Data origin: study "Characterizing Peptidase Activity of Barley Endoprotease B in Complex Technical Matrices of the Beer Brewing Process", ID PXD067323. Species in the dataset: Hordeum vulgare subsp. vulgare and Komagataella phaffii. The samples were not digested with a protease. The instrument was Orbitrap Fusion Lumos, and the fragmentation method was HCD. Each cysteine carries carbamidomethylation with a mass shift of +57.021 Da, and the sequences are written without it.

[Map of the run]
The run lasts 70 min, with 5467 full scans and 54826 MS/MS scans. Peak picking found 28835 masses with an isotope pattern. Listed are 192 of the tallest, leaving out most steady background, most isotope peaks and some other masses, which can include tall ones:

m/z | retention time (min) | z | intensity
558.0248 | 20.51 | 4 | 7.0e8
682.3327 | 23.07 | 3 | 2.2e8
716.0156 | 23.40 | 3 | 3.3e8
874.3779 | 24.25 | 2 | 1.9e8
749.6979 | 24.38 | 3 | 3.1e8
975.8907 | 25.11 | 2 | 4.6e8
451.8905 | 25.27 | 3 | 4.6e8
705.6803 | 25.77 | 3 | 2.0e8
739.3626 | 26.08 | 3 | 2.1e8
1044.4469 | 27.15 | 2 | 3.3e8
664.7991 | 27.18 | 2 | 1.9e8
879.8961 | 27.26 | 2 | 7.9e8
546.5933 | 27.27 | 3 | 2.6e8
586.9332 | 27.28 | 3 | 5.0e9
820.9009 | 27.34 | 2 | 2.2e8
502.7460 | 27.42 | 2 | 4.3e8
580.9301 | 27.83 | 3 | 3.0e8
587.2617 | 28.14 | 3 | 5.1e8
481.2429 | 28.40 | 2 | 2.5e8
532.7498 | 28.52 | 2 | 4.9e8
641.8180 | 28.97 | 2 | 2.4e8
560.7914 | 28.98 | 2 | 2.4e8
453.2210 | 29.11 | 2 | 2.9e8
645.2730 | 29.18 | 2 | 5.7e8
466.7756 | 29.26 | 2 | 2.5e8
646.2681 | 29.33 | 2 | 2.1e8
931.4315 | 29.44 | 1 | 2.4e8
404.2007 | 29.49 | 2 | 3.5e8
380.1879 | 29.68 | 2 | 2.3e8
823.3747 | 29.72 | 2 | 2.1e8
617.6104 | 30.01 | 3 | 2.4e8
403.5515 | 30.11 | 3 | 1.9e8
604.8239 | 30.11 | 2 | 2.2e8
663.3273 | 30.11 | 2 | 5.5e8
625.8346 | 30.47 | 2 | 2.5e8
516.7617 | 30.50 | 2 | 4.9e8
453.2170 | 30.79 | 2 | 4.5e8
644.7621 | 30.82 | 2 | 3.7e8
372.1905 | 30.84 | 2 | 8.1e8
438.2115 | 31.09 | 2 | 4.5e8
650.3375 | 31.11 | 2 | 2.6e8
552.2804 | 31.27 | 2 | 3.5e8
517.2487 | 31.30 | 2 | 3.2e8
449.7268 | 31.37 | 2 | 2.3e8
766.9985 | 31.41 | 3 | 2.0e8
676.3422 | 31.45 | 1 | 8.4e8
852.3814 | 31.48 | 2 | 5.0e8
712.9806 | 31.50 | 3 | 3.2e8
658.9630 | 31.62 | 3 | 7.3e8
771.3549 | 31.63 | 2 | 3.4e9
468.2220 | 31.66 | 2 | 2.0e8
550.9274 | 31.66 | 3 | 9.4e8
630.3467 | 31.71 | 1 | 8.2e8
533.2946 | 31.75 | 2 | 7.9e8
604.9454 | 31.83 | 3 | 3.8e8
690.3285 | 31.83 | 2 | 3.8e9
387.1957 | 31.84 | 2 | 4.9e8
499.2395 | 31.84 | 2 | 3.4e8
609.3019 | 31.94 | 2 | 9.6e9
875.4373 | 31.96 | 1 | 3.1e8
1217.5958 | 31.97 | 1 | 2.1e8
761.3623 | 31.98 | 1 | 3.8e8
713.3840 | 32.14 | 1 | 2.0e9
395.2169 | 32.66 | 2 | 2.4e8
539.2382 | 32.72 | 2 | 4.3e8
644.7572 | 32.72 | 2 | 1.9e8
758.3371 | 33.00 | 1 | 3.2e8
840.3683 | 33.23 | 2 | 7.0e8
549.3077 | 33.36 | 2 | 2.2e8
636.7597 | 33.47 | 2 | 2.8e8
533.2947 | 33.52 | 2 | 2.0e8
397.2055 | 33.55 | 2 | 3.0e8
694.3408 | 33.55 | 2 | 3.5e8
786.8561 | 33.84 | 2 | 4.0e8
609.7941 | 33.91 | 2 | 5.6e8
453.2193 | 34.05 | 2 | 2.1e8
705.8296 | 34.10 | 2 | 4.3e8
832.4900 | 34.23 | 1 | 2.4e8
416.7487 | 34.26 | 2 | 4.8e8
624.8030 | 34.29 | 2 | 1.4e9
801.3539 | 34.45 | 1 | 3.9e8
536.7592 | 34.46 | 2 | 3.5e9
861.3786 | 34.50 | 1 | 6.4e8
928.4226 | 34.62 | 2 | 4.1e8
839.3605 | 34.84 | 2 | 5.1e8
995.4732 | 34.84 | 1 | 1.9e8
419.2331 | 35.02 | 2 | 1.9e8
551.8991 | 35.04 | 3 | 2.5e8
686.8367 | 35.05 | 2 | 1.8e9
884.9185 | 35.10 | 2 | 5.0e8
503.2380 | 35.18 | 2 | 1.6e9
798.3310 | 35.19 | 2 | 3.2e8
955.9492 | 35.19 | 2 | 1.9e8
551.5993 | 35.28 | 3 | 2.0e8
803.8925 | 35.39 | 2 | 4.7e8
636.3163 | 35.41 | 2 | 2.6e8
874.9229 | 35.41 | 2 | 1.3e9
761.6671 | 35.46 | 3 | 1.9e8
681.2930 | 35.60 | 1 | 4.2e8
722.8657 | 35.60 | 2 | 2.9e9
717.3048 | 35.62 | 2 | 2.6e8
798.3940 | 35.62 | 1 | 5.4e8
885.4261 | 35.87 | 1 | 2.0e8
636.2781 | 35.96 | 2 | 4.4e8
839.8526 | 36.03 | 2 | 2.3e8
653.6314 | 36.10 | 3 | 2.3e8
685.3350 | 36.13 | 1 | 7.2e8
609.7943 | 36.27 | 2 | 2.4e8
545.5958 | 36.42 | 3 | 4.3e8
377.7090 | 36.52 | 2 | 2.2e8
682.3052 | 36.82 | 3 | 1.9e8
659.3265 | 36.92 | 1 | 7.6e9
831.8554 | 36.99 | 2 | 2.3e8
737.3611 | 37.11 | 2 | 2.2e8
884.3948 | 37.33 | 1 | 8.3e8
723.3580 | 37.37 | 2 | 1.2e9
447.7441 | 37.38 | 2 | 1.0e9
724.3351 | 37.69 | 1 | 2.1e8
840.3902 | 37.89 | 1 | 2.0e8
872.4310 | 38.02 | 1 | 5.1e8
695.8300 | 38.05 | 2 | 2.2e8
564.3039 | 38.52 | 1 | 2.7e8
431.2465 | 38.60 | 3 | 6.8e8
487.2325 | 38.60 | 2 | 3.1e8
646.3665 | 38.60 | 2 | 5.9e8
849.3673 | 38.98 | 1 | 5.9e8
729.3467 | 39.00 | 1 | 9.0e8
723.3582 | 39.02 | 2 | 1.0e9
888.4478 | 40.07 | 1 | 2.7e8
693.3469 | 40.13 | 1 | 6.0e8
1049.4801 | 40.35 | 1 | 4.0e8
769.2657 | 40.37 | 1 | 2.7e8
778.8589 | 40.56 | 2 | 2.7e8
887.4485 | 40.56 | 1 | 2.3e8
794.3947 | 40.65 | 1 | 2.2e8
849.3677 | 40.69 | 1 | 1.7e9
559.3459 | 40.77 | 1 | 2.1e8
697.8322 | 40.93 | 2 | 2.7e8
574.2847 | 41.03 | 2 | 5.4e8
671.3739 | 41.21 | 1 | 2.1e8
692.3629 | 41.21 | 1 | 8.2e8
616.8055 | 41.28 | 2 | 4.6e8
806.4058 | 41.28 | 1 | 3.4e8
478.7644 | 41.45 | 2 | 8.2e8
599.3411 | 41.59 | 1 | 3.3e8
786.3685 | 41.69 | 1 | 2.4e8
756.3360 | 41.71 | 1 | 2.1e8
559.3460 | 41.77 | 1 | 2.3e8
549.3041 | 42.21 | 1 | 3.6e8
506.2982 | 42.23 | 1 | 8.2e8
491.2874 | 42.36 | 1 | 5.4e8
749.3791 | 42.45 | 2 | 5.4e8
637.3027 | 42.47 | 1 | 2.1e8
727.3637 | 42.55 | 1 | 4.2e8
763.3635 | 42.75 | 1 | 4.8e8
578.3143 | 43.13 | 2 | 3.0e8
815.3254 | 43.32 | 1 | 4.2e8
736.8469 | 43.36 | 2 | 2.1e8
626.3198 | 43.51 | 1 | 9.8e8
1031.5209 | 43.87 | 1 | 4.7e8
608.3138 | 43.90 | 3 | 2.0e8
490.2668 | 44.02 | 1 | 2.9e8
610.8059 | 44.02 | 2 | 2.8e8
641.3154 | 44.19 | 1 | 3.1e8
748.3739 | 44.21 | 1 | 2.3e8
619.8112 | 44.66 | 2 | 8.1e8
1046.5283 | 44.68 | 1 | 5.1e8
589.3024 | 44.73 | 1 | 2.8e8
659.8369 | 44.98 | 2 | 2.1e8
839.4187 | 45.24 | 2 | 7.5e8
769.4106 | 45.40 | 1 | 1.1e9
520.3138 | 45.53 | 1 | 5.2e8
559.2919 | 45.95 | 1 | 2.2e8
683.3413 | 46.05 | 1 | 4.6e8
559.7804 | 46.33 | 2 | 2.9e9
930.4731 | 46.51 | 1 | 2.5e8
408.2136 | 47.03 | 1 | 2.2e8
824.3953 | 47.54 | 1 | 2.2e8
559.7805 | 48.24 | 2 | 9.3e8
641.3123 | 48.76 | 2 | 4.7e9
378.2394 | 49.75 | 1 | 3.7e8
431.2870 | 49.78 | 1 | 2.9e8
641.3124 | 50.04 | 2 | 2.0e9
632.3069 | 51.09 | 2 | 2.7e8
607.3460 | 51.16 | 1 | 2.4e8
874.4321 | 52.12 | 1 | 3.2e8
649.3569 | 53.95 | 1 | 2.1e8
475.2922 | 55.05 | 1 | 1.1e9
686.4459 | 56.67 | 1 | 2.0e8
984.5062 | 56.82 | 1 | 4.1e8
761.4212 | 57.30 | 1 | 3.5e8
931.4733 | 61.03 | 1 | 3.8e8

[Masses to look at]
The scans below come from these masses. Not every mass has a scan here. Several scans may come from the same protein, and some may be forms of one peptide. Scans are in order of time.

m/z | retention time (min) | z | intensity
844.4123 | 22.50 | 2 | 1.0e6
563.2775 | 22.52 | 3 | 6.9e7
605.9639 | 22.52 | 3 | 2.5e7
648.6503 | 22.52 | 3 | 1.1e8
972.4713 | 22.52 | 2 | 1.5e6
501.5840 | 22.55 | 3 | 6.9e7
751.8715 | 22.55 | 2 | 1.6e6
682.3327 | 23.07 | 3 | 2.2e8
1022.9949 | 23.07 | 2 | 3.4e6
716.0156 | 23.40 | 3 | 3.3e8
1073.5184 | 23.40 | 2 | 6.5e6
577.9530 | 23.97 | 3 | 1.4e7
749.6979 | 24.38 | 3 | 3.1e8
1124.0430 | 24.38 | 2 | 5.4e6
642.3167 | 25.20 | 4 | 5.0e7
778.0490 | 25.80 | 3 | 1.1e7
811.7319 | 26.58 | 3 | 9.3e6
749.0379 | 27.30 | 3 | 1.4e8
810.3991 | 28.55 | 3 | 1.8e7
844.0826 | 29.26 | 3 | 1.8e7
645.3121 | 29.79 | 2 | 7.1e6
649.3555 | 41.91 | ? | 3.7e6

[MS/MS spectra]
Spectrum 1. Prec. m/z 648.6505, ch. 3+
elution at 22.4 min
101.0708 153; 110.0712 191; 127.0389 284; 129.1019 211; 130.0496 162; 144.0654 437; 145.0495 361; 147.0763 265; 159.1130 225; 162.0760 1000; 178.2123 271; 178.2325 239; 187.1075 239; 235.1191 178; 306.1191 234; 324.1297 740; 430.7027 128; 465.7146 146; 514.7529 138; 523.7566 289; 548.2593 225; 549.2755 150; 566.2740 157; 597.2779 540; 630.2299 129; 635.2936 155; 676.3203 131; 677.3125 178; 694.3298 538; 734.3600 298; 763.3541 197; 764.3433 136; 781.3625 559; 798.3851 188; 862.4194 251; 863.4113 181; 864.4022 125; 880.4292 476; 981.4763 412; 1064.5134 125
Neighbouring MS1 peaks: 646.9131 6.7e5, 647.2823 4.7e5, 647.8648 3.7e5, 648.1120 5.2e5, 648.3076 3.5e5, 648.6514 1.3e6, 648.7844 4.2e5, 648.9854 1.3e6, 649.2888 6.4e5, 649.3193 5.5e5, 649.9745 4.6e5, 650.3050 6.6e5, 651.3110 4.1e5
Assignments: 147.08: y1+ +Q; 597.28: y5+; 694.33: y6+ +P; 781.36: y7+ +S; 880.43: y8+ +V; 981.48: y9+ +T; 187.11: b2+ +VS; 549.28: b5+ +PHQ; 734.36: b7+ +GQ; 862.42: b8+ +Q; 1064.51: b10+ +TT; 130.05: y1-NH3+; 763.35: y7-H2O+; 764.34: y7-NH3+; 863.41: y8-NH3+; 523.76: b10-H2O++; 798.39: b15-NH3++; 159.11: a2+; 235.12: internal-PH; 548.26: internal-PHQGQ; 676.32: internal-PHQGQQ; 101.07: immonium Q; 110.07: immonium H
ID: VSPHQGQQTTVSPHQGQQ (99%)
Source protein: Predicted protein (F2EA67, Hordeum vulgare)

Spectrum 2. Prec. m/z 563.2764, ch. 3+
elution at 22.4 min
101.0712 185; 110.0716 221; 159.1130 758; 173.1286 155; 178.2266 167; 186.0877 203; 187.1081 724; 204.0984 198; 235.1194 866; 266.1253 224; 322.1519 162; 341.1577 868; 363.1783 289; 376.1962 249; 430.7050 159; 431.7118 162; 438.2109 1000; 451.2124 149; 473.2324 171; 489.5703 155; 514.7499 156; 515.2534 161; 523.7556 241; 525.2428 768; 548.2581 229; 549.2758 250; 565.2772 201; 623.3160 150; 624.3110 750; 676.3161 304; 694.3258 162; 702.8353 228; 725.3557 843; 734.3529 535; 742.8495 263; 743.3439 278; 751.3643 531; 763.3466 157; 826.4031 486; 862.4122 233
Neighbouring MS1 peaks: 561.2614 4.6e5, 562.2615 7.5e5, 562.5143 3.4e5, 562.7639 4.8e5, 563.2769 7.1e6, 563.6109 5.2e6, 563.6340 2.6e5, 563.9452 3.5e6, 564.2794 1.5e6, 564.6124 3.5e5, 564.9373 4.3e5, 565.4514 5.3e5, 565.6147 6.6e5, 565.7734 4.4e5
Compared with scan 1, the neutral mass is about 256.12 Da lighter. The peaks in common include that scan's b2+, b5+, b7+ and b8+. Moved by the same mass: scan 1's y5+ to 341.16 (y3+ here), y6+ to 438.21 (y4+ here), y7+ to 525.24 (y5+ here), y8+ to 624.31 (y6+ here), y9+ to 725.36 (y7+ here).
Assignments: 204.10: y2+ +QG; 341.16: y3+ +H; 438.21: y4+ +P; 525.24: y5+ +S; 624.31: y6+ +V; 725.36: y7+ +T; 363.18: y7++; 826.40: y8+ +T; 702.84: y13++; 751.36: y14++ +P; 187.11: b2+ +VS; 549.28: b5+ +PHQ; 734.35: b7+ +GQ; 862.41: b8+ +Q; 431.71: b8++; 186.09: y2-H2O+; 694.33: y13-NH3++; 742.85: y14-NH3++; 473.23: b9-H2O++; 523.76: b10-H2O++; 159.11: a2+; 235.12: internal-PH; 266.13: internal-HQ; 322.15: internal-SPH; 548.26: internal-PHQGQ; 676.32: internal-PHQGQQ; 101.07: immonium Q; 110.07: immonium H
ID: VSPHQGQQTTVSPHQG (99%)
Source protein: Predicted protein (F2EA67, Hordeum vulgare)

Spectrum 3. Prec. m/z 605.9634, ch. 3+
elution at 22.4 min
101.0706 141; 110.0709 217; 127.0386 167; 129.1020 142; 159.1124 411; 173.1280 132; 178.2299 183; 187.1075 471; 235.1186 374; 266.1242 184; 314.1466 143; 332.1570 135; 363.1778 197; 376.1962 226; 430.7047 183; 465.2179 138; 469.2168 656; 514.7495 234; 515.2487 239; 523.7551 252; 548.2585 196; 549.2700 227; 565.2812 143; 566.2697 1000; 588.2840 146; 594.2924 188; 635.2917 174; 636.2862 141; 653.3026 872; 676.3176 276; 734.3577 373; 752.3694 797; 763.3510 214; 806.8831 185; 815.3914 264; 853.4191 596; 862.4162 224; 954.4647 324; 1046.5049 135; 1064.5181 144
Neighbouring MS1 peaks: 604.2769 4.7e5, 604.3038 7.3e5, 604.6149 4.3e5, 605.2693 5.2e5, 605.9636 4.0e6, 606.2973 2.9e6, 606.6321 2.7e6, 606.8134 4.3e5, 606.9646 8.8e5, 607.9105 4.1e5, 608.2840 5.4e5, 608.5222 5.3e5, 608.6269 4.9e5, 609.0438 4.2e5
Against scan 2, the neutral mass is about 128.06 Da heavier. Shared peaks include that scan's b2+, b7+ and b8+. Moved by the same mass: that scan's y2+ to 332.16 (y3+ here), y3+ to 469.22 (y4+ here), y4+ to 566.27 (y5+ here), y5+ to 653.30 (y6+ here), y6+ to 752.37 (y7+ here).
Assignments: 332.16: y3+ +QGQ; 469.22: y4+ +H; 566.27: y5+ +P; 653.30: y6+ +S; 752.37: y7+ +V; 853.42: y8+ +T; 954.46: y9+ +T; 815.39: y15++; 187.11: b2+ +VS; 734.36: b7+; 862.42: b8+ +Q; 1064.52: b10+ +TT; 314.15: y3-H2O+; 635.29: y6-H2O+; 588.28: b6-H2O+; 1046.50: b10-H2O+; 523.76: b10-H2O++; 159.11: a2+; 235.12: internal-PH; 266.12: internal-HQ; 363.18: internal-PHQ; 548.26: internal-PHQGQ; 676.32: internal-PHQGQQ; 101.07: immonium Q; 110.07: immonium H
ID: VSPHQGQQTTVSPHQGQ (99%)
Source protein: Predicted protein (F2EA67, Hordeum vulgare)

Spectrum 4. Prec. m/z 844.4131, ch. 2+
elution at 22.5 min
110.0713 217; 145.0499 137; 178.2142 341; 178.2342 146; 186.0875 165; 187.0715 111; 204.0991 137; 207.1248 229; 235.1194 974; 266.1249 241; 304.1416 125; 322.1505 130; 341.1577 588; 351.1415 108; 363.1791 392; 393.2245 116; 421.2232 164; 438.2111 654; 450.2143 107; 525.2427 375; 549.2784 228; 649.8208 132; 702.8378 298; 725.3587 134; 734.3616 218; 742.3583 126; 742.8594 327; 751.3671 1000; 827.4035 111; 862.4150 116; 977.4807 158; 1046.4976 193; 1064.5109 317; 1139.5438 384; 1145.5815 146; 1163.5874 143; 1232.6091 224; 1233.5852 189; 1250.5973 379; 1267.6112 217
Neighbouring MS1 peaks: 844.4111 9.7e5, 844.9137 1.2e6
The same neutral mass as scan 2, in a different charge state and at about the same time. Recurring here: scan 2's b8+, y2+, y3+, y4+, y5+, y7+, y13++ and y14++.
Assignments: 204.10: y2+ +QG; 341.16: y3+ +H; 438.21: y4+ +P; 525.24: y5+ +S; 725.36: y7+ +TV; 1139.54: y11+; 1267.61: y12+ +Q; 702.84: y13++ +H; 751.37: y14++ +P; 421.22: b4+; 549.28: b5+ +Q; 734.36: b7+ +GQ; 862.42: b8+ +Q; 1064.51: b10+ +TT; 1163.59: b11+ +V; 1250.60: b12+ +S; 742.86: b14++ +PH; 186.09: y2-H2O+; 187.07: y2-NH3+; 742.36: y14-H2O++; 1046.50: b10-H2O+; 1145.58: b11-H2O+; 1232.61: b12-H2O+; 1233.59: b12-NH3+; 393.22: a4+; 207.12: internal-PH-CO; 235.12: internal-PH; 266.12: internal-HQ; 304.14: internal-SPH-H2O; 322.15: internal-SPH; 363.18: internal-PHQ; 450.21: internal-SPHQ; 110.07: immonium H
ID: VSPHQGQQTTVSPHQG (99%)
Source protein: Predicted protein (F2EA67, Hordeum vulgare)

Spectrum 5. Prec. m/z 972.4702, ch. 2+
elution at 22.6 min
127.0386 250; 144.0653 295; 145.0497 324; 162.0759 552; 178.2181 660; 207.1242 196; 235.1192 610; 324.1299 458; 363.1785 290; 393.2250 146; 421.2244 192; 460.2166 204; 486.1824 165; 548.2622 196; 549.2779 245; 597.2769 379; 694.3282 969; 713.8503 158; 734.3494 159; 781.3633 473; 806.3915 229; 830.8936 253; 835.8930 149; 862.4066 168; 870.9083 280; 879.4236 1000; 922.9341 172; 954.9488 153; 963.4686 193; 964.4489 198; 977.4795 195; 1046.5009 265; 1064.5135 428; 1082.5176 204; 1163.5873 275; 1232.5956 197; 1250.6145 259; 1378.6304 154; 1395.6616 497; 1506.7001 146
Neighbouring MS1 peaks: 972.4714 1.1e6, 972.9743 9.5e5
The same neutral mass as scan 1, at another charge and at about the same time. The peaks in common include that scan's b5+, b7+, b8+, b10+, y5+, y6+ and y7+.
Assignments: 460.22: y4+; 597.28: y5+ +H; 694.33: y6+ +P; 781.36: y7+ +S; 1082.52: y10+ +TTV; 1395.66: y13+ +GQQ; 830.89: y15++ +HQ; 879.42: y16++ +P; 922.93: y17++ +S; 421.22: b4+; 549.28: b5+ +Q; 734.35: b7+ +GQ; 862.41: b8+ +Q; 963.47: b9+ +T; 1064.51: b10+ +T; 1163.59: b11+ +V; 1250.61: b12+ +S; 964.45: y9-NH3+; 1378.63: y13-NH3+; 1506.70: y14-NH3+; 870.91: y16-NH3++; 1046.50: b10-H2O+; 1232.60: b12-H2O+; 393.23: a4+; 207.12: internal-PH-CO; 235.12: internal-PH; 363.18: internal-PHQ; 548.26: internal-PHQGQ
ID: VSPHQGQQTTVSPHQGQQ (99%)
Source protein: Predicted protein (F2EA67, Hordeum vulgare)

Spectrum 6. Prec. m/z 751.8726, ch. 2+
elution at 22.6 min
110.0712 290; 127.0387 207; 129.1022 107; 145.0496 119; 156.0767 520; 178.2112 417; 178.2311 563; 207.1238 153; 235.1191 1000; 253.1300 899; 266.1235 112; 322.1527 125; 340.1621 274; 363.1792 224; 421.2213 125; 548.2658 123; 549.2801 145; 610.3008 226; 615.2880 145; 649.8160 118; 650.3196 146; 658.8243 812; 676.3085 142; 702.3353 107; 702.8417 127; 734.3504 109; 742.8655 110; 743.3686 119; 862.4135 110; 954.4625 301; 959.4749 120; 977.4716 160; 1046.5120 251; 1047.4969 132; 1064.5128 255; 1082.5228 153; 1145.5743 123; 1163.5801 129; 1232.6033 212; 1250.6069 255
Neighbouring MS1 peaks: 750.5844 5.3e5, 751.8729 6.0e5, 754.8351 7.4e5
Compared with scan 2, the neutral mass is about 185.08 Da lighter. Recurring here: scan 2's b5+, b7+ and b8+. Shifted by that mass, divided by the ion's charge: scan 2's y3+ to 156.08 (y1+ here), y4+ to 253.13 (y2+ here), y5+ to 340.16 (y3+ here), y13++ to 610.30 (y11++ here), y14++ to 658.82 (y12++ here).
Assignments: 156.08: y1+ +H; 253.13: y2+ +P; 340.16: y3+ +S; 954.46: y9+; 1082.52: y10+ +Q; 610.30: y11++ +H; 658.82: y12++ +P; 702.34: y13++ +S; 421.22: b4+; 549.28: b5+ +Q; 734.35: b7+ +GQ; 862.41: b8+ +Q; 1064.51: b10+ +TT; 1163.58: b11+ +V; 1250.61: b12+ +S; 235.12: y2-H2O+; 322.15: y3-H2O+; 649.82: y12-H2O++; 1046.51: b10-H2O+; 1047.50: b10-NH3+; 1145.57: b11-H2O+; 1232.60: b12-H2O+; 742.87: parent-H2O++; 743.37: parent-NH3++; 266.12: internal-HQ; 363.18: internal-PHQ; 110.07: immonium H; 650.32: y12-H2O++ isotope; 702.84: y13++ isotope
ID: VSPHQGQQTTVSPH (99%)
Source protein: Predicted protein (F2EA67, Hordeum vulgare)

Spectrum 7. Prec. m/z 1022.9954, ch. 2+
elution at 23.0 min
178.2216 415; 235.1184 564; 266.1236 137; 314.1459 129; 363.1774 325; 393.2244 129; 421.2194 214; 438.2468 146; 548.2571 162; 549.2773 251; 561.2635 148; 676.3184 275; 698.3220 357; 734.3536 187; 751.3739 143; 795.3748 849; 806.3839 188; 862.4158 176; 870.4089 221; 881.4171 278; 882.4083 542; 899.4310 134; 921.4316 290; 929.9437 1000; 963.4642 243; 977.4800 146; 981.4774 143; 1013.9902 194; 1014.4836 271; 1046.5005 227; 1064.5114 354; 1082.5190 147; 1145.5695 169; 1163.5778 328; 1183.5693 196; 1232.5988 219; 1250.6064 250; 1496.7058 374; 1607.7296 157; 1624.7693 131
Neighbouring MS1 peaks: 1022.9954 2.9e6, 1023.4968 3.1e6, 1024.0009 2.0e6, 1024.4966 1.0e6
Against scan 1, this peptide measures about 101.05 Da heavier. The peaks in common include that scan's b5+, b7+, b8+ and b10+. Moved by the same mass: scan 1's y5+ to 698.32 (y6+ here), y6+ to 795.37 (y7+ here), y7+ to 882.41 (y8+ here), y8+ to 981.48 (y9+ here), y9+ to 1082.52 (y10+ here).
Assignments: 561.26: y5+; 698.32: y6+ +H; 795.37: y7+ +P; 882.41: y8+ +S; 981.48: y9+ +V; 1082.52: y10+ +T; 1183.57: y11+ +T; 1496.71: y14+ +GQQ; 1624.77: y15+ +Q; 881.42: y16++ +H; 929.94: y17++ +P; 421.22: b4+; 549.28: b5+ +Q; 734.35: b7+ +GQ; 862.42: b8+ +Q; 963.46: b9+ +T; 1064.51: b10+ +T; 1163.58: b11+ +V; 1250.61: b12+ +S; 899.43: b17++; 1607.73: y15-NH3+; 921.43: y17-NH3++; 1046.50: b10-H2O+; 1145.57: b11-H2O+; 1232.60: b12-H2O+; 393.22: a4+; 1013.99: parent-H2O++; 1014.48: parent-NH3++; 235.12: internal-PH; 266.12: internal-HQ; 314.15: internal-QGQ; 363.18: internal-PHQ; 548.26: internal-PHQGQ; 676.32: internal-PHQGQQ
ID: VSPHQGQQTTVSPHQGQQT (99%)
Source protein: Predicted protein (F2EA67, Hordeum vulgare)

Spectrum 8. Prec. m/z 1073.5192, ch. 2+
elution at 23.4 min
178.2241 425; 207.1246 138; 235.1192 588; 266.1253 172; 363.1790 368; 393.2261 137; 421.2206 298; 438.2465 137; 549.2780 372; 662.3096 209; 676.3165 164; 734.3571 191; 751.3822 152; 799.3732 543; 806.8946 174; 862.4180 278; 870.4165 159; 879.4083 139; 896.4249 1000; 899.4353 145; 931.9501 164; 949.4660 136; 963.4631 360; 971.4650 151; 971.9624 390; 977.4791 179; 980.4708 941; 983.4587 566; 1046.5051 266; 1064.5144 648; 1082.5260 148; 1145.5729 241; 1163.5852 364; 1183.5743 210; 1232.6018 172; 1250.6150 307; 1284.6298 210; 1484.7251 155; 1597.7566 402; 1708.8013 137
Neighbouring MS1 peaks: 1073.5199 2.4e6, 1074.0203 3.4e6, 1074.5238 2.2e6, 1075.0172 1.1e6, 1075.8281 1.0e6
Against scan 7, this peptide measures about 101.05 Da heavier. The peaks in common include scan 7's b5+, b7+, b8+, b9+, b10+, b11+, b12+ and b17++. Moved by the same mass: scan 7's y5+ to 662.31 (y6+ here), y6+ to 799.37 (y7+ here), y7+ to 896.42 (y8+ here), y8+ to 983.46 (y9+ here), y9+ to 1082.53 (y10+ here).
Assignments: 662.31: y6+; 799.37: y7+ +H; 896.42: y8+ +P; 983.46: y9+ +S; 1082.53: y10+ +V; 1183.57: y11+ +T; 1284.63: y12+ +T; 1597.76: y15+ +GQQ; 931.95: y17++ +HQ; 980.47: y18++ +P; 421.22: b4+; 549.28: b5+ +Q; 734.36: b7+ +GQ; 862.42: b8+ +Q; 963.46: b9+ +T; 1064.51: b10+ +T; 1163.59: b11+ +V; 1250.62: b12+ +S; 1484.73: b14+ +PH; 806.89: b15++ +Q; 899.44: b17++ +GQ; 879.41: y8-NH3+; 1708.80: y16-NH3+; 971.47: y18-H2O++; 971.96: y18-NH3++; 1046.51: b10-H2O+; 1145.57: b11-H2O+; 1232.60: b12-H2O+; 393.23: a4+; 207.12: internal-PH-CO; 235.12: internal-PH; 266.13: internal-HQ; 363.18: internal-PHQ; 676.32: internal-PHQGQQ
ID: VSPHQGQQTTVSPHQGQQTT (99%)
Source protein: Predicted protein (F2EA67, Hordeum vulgare)

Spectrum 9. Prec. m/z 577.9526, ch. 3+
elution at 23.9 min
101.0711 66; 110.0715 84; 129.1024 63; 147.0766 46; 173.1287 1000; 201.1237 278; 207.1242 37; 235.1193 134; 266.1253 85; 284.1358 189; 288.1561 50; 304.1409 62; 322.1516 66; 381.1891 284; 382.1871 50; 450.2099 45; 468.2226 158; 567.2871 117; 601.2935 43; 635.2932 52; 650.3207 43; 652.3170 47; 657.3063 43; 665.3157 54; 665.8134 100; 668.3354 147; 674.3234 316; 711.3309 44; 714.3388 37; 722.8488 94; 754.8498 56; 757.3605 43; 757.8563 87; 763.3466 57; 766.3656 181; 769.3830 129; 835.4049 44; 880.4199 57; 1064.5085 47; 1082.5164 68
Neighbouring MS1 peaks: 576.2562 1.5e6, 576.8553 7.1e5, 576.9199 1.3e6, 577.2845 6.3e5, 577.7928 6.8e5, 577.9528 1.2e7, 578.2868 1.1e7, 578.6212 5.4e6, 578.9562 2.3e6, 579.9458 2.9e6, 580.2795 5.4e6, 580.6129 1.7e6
Assignments: 147.08: y1+ +Q; 284.14: y2+ +H; 381.19: y3+ +P; 468.22: y4+ +S; 567.29: y5+ +V; 668.34: y6+ +T; 769.38: y7+ +T; 1082.52: y10+ +GQQ; 674.32: y12++ +HQ; 722.85: y13++ +P; 766.37: y14++ +S; 201.12: b2+ +TV; 288.16: b3+ +S; 650.32: b6+ +PHQ; 835.40: b8+ +GQ; 1064.51: b10+ +QT; 266.13: y2-H2O+; 450.21: y4-H2O+; 880.42: y8-NH3+; 665.32: y12-H2O++; 665.81: y12-NH3++; 714.34: y13-NH3++; 757.36: y14-H2O++; 757.86: y14-NH3++; 173.13: a2+; 207.12: internal-PH-CO; 235.12: internal-PH; 304.14: internal-SPH-H2O; 322.15: internal-SPH; 101.07: immonium Q; 110.07: immonium H
ID: TVSPHQGQQTTVSPHQ (99%)
Source protein: Predicted protein (F2EA67, Hordeum vulgare)

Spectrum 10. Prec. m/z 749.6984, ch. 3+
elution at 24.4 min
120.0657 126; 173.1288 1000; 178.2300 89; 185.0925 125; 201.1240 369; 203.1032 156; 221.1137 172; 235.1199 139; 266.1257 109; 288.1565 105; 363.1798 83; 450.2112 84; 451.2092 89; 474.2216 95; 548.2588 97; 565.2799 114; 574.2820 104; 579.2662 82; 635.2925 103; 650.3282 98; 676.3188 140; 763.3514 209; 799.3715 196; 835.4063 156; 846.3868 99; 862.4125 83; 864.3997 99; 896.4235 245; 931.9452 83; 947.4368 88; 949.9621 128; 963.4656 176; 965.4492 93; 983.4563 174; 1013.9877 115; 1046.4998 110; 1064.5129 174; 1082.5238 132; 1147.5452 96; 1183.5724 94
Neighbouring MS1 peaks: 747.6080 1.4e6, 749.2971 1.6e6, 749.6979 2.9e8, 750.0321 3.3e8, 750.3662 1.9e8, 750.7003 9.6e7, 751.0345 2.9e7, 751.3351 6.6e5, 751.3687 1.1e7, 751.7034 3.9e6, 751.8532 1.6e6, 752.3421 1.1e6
Relative to scan 8, the neutral mass is about 101.05 Da heavier. The peaks in common include that scan's y7+, y8+, y9+, y10+, y11+ and y17++. Shifted by that mass, divided by the ion's charge: that scan's b5+ to 650.33 (b6+ here), b7+ to 835.41 (b8+ here), b8+ to 963.47 (b9+ here), b9+ to 1064.51 (b10+ here), b17++ to 949.96 (b18++ here).
Assignments: 120.07: y1+ +T; 221.11: y2+ +T; 799.37: y7+; 896.42: y8+ +P; 983.46: y9+ +S; 1082.52: y10+ +V; 1183.57: y11+ +T; 931.95: y17++; 201.12: b2+ +TV; 288.16: b3+ +S; 650.33: b6+ +PHQ; 835.41: b8+ +GQ; 963.47: b9+ +Q; 1064.51: b10+ +T; 949.96: b18++; 1013.99: b19++ +Q; 203.10: y2-H2O+; 965.45: y9-H2O+; 1046.50: b10-H2O+; 1147.55: b11-H2O+; 574.28: b11-H2O++; 173.13: a2+; 185.09: internal-SP; 235.12: internal-PH; 266.13: internal-HQ; 363.18: internal-PHQ; 450.21: internal-SPHQ; 451.21: internal-HQGQ; 548.26: internal-PHQGQ; 676.32: internal-PHQGQQ
ID: TVSPHQGQQTTVSPHQGQQTT (99%)
Source protein: Predicted protein (F2EA67, Hordeum vulgare)

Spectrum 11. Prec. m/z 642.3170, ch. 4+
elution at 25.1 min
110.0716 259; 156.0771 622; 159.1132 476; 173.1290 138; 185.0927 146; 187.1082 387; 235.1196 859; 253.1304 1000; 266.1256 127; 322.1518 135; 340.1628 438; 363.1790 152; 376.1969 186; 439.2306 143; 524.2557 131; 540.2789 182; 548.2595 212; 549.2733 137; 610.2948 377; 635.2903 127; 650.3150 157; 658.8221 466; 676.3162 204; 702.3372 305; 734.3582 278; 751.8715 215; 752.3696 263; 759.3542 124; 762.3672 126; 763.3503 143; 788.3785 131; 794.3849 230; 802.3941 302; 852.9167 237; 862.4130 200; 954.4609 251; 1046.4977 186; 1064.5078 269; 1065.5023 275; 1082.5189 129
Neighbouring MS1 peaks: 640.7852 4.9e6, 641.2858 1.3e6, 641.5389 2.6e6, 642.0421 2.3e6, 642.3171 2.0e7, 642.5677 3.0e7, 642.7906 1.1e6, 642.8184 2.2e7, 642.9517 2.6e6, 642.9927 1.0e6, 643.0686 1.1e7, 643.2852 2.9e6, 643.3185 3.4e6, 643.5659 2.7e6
Against scan 8, the neutral mass is about 420.22 Da heavier. The peaks in common include scan 8's b5+, b7+, b8+ and b10+. Moved by the same mass: scan 8's y6+ to 1082.52 (y10+ here).
Assignments: 156.08: y1+ +H; 253.13: y2+ +P; 340.16: y3+ +S; 439.23: y4+ +V; 540.28: y5+ +T; 954.46: y9+; 1082.52: y10+ +Q; 610.29: y11++ +H; 658.82: y12++ +P; 702.34: y13++ +S; 751.87: y14++ +V; 802.39: y15++ +T; 852.92: y16++ +T; 187.11: b2+ +VS; 549.27: b5+ +PHQ; 734.36: b7+ +GQ; 862.41: b8+ +Q; 1064.51: b10+ +TT; 235.12: y2-H2O+; 322.15: y3-H2O+; 1065.50: y10-NH3+; 650.32: y12-NH3++; 1046.50: b10-H2O+; 159.11: a2+; 185.09: internal-SP; 266.13: internal-HQ; 363.18: internal-PHQ; 548.26: internal-PHQGQ; 676.32: internal-PHQGQQ; 110.07: immonium H; 752.37: y14++ isotope
ID: VSPHQGQQTTVSPHQGQQTTVSPH (99%)
Source protein: Predicted protein (F2EA67, Hordeum vulgare)

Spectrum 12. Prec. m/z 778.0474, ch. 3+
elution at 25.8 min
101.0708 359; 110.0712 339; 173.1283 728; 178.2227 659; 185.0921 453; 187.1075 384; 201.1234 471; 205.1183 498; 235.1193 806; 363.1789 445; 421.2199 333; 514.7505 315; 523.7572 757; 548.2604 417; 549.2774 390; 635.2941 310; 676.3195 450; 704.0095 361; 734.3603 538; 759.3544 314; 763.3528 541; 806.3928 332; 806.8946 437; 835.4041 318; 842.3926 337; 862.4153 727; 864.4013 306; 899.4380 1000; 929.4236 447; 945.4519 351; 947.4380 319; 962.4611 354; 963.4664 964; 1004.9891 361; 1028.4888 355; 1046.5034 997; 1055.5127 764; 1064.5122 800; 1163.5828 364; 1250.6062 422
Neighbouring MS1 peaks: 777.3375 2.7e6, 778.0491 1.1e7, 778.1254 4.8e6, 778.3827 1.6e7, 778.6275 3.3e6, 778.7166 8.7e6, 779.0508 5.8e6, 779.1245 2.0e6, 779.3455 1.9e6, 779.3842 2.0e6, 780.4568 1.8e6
Against scan 8, this peptide measures about 186.10 Da heavier. Recurring here: scan 8's b7+, b8+, b9+, b10+, b11+, b12+, b15++ and b17++.
Assignments: 205.12: y2+ +VS; 187.11: b2+ +VS; 421.22: b4+ +PH; 549.28: b5+ +Q; 734.36: b7+ +GQ; 862.42: b8+ +Q; 963.47: b9+ +T; 1064.51: b10+ +T; 1163.58: b11+ +V; 1250.61: b12+ +S; 806.89: b15++ +PHQ; 835.40: b16++ +G; 899.44: b17++ +Q; 945.45: b9-H2O+; 1046.50: b10-H2O+; 523.76: b10-H2O++; 1004.99: b19-H2O++; 1055.51: b20-H2O++; 173.13: internal-TV-CO; 185.09: internal-SP; 201.12: internal-TV; 235.12: internal-PH; 363.18: internal-PHQ; 548.26: internal-PHQGQ; 676.32: internal-PHQGQQ; 101.07: immonium Q; 110.07: immonium H
ID: VSPHQGQQTTVSPHQGQQTTVS (99%)
Source protein: Predicted protein (F2EA67, Hordeum vulgare)

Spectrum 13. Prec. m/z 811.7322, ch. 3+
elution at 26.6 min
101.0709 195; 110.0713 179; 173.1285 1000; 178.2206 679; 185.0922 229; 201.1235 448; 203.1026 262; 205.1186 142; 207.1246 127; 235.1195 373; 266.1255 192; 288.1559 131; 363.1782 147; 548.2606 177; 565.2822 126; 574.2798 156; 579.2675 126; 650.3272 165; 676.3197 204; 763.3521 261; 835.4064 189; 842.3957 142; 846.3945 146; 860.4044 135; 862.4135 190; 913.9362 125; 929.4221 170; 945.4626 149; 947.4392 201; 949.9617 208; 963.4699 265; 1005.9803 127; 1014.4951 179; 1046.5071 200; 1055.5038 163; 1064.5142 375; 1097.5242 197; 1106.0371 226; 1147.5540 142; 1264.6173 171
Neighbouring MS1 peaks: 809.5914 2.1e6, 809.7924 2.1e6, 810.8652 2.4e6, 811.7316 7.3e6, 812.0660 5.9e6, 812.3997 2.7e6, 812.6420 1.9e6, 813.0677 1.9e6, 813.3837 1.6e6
Compared with scan 12, the neutral mass is about 101.05 Da heavier. Recurring here: scan 12's y2+. Shifted by that mass: scan 12's b2+ to 288.16 (b3+ here), b5+ to 650.33 (b6+ here), b7+ to 835.41 (b8+ here), b8+ to 963.47 (b9+ here), b9+ to 1064.51 (b10+ here).
Assignments: 205.12: y2+ +VS; 201.12: b2+ +TV; 288.16: b3+ +S; 650.33: b6+ +PHQ; 835.41: b8+ +GQ; 963.47: b9+ +Q; 1064.51: b10+ +T; 949.96: b18++; 945.46: b9-H2O+; 1046.51: b10-H2O+; 1147.55: b11-H2O+; 574.28: b11-H2O++; 1055.50: b20-H2O++; 1106.04: b21-H2O++; 173.13: a2+; 185.09: internal-SP; 203.10: internal-TT; 207.12: internal-PH-CO; 235.12: internal-PH; 266.13: internal-HQ; 363.18: internal-PHQ; 548.26: internal-PHQGQ; 676.32: internal-PHQGQQ; 101.07: immonium Q; 110.07: immonium H
ID: TVSPHQGQQTTVSPHQGQQTTVS (90%)
Source protein: Predicted protein (F2EA67, Hordeum vulgare)

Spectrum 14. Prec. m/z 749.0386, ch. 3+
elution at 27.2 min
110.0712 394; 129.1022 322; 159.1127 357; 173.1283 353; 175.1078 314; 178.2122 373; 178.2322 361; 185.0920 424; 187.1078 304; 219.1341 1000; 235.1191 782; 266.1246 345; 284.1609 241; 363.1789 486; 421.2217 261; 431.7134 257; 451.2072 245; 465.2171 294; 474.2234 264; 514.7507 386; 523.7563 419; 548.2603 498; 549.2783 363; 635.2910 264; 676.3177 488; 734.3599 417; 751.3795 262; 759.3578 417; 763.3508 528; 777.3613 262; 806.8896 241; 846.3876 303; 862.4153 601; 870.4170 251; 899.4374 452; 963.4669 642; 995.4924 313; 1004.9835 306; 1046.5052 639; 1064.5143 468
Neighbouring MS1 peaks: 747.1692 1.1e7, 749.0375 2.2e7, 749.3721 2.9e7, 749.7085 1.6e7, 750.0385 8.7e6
Compared with scan 12, this peptide measures about 87.03 Da lighter. Recurring here: that scan's b4+, b5+, b7+, b8+, b9+, b10+, b15++ and b17++.
Assignments: 219.13: y2+ +TV; 995.49: y9+; 187.11: b2+ +VS; 284.16: b3+ +P; 421.22: b4+ +H; 549.28: b5+ +Q; 734.36: b7+ +GQ; 862.42: b8+ +Q; 431.71: b8++; 963.47: b9+ +T; 1064.51: b10+ +T; 806.89: b15++; 899.44: b17++ +GQ; 1046.51: b10-H2O+; 523.76: b10-H2O++; 1004.98: b19-H2O++; 159.11: a2+; 185.09: internal-SP; 235.12: internal-PH; 266.12: internal-HQ; 363.18: internal-PHQ; 451.21: internal-HQGQ; 548.26: internal-PHQGQ; 676.32: internal-PHQGQQ; 110.07: immonium H
ID: VSPHQGQQTTVSPHQGQQTTV (99%)
Source protein: Predicted protein (F2EA67, Hordeum vulgare)

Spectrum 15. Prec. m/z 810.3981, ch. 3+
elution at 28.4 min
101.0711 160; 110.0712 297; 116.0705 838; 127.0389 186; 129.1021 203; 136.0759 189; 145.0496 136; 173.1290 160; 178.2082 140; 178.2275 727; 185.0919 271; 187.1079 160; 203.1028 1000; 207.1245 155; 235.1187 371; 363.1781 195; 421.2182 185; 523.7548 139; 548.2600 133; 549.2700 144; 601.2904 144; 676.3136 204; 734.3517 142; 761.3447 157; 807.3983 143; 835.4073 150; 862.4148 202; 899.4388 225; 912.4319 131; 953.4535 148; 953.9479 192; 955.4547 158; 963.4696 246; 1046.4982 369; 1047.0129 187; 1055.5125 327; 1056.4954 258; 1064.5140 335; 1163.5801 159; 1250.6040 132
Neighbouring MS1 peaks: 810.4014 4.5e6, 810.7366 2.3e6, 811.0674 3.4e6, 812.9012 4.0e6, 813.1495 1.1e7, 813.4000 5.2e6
Relative to scan 12, this peptide measures about 97.05 Da heavier. The peaks in common include scan 12's b7+, b8+, b9+, b10+, b11+, b12+, b16++ and b17++.
Assignments: 116.07: y1+ +P; 203.10: y2+ +S; 912.43: y17++; 187.11: b2+ +VS; 421.22: b4+ +PH; 549.27: b5+ +Q; 734.35: b7+ +GQ; 862.41: b8+ +Q; 963.47: b9+ +T; 1064.51: b10+ +T; 1163.58: b11+ +V; 1250.60: b12+ +S; 835.41: b16++; 899.44: b17++ +Q; 185.09: y2-H2O+; 1046.50: b10-H2O+; 523.75: b10-H2O++; 1055.51: b20-H2O++; 207.12: internal-PH-CO; 235.12: internal-PH; 363.18: internal-PHQ; 548.26: internal-PHQGQ; 676.31: internal-PHQGQQ; 101.07: immonium Q; 110.07: immonium H
ID: VSPHQGQQTTVSPHQGQQTTVSP (99%)
Source protein: Predicted protein (F2EA67, Hordeum vulgare)

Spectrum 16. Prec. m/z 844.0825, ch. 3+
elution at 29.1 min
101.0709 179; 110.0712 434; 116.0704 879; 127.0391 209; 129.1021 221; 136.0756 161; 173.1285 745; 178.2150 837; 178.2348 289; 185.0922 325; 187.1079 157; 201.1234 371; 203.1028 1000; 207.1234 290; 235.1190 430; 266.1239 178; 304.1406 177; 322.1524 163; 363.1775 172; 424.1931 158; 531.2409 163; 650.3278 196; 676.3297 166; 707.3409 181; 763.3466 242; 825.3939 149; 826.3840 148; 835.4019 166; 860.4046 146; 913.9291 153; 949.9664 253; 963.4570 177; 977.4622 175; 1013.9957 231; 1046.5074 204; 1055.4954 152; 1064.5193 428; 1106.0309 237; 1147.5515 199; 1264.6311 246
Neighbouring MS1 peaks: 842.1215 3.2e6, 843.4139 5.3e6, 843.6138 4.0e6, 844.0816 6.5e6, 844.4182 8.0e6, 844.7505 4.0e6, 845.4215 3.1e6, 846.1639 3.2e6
Against scan 13, this peptide measures about 97.05 Da heavier. Shared peaks include scan 13's b2+, b6+, b8+, b9+, b10+ and b18++.
Assignments: 116.07: y1+ +P; 203.10: y2+ +S; 201.12: b2+ +TV; 650.33: b6+; 707.34: b7+ +G; 835.40: b8+ +Q; 963.46: b9+ +Q; 1064.52: b10+ +T; 1264.63: b12+ +TV; 676.33: b13++ +S; 949.97: b18++; 1014.00: b19++ +Q; 185.09: y2-H2O+; 1046.51: b10-H2O+; 1147.55: b11-H2O+; 1055.50: b20-H2O++; 1106.03: b21-H2O++; 173.13: a2+; 187.11: internal-VS; 207.12: internal-PH-CO; 235.12: internal-PH; 266.12: internal-HQ; 304.14: internal-SPH-H2O; 322.15: internal-SPH; 363.18: internal-PHQ; 101.07: immonium Q; 110.07: immonium H
ID: TVSPHQGQQTTVSPHQGQQTTVSP (99%)
Source protein: Predicted protein (F2EA67, Hordeum vulgare)

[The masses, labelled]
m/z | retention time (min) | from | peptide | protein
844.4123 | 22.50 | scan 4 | VSPHQGQQTTVSPHQG | Predicted protein (F2EA67)
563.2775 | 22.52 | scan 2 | VSPHQGQQTTVSPHQG | Predicted protein (F2EA67)
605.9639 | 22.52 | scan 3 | VSPHQGQQTTVSPHQGQ | Predicted protein (F2EA67)
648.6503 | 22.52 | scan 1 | VSPHQGQQTTVSPHQGQQ | Predicted protein (F2EA67)
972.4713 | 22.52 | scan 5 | VSPHQGQQTTVSPHQGQQ | Predicted protein (F2EA67)
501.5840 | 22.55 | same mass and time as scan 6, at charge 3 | VSPHQGQQTTVSPH | Predicted protein (F2EA67)
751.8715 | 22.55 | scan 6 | VSPHQGQQTTVSPH | Predicted protein (F2EA67)
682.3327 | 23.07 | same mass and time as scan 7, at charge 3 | VSPHQGQQTTVSPHQGQQT | Predicted protein (F2EA67)
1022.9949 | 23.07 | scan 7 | VSPHQGQQTTVSPHQGQQT | Predicted protein (F2EA67)
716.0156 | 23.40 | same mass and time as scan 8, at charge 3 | VSPHQGQQTTVSPHQGQQTT | Predicted protein (F2EA67)
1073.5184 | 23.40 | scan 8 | VSPHQGQQTTVSPHQGQQTT | Predicted protein (F2EA67)
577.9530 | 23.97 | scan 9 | TVSPHQGQQTTVSPHQ | Predicted protein (F2EA67)
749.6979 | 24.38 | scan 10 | TVSPHQGQQTTVSPHQGQQTT | Predicted protein (F2EA67)
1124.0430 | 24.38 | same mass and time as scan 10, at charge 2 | TVSPHQGQQTTVSPHQGQQTT | Predicted protein (F2EA67)
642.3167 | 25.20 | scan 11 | VSPHQGQQTTVSPHQGQQTTVSPH | Predicted protein (F2EA67)
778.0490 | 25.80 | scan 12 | VSPHQGQQTTVSPHQGQQTTVS | Predicted protein (F2EA67)
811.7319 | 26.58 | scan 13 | TVSPHQGQQTTVSPHQGQQTTVS | Predicted protein (F2EA67)
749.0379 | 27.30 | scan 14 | VSPHQGQQTTVSPHQGQQTTV | Predicted protein (F2EA67)
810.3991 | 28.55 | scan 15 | VSPHQGQQTTVSPHQGQQTTVSP | Predicted protein (F2EA67)
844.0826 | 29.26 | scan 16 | TVSPHQGQQTTVSPHQGQQTTVSP | Predicted protein (F2EA67)
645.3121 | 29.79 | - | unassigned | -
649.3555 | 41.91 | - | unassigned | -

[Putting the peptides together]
- Scans 1, 2, 3, 4, 5, 6, 7, 8, 9, 10, 11, 12, 13, 14, 15 and 16: 14 peptides of Predicted protein (F2EA67, Hordeum vulgare). These scans cover residues 538-562 of its 747 residues.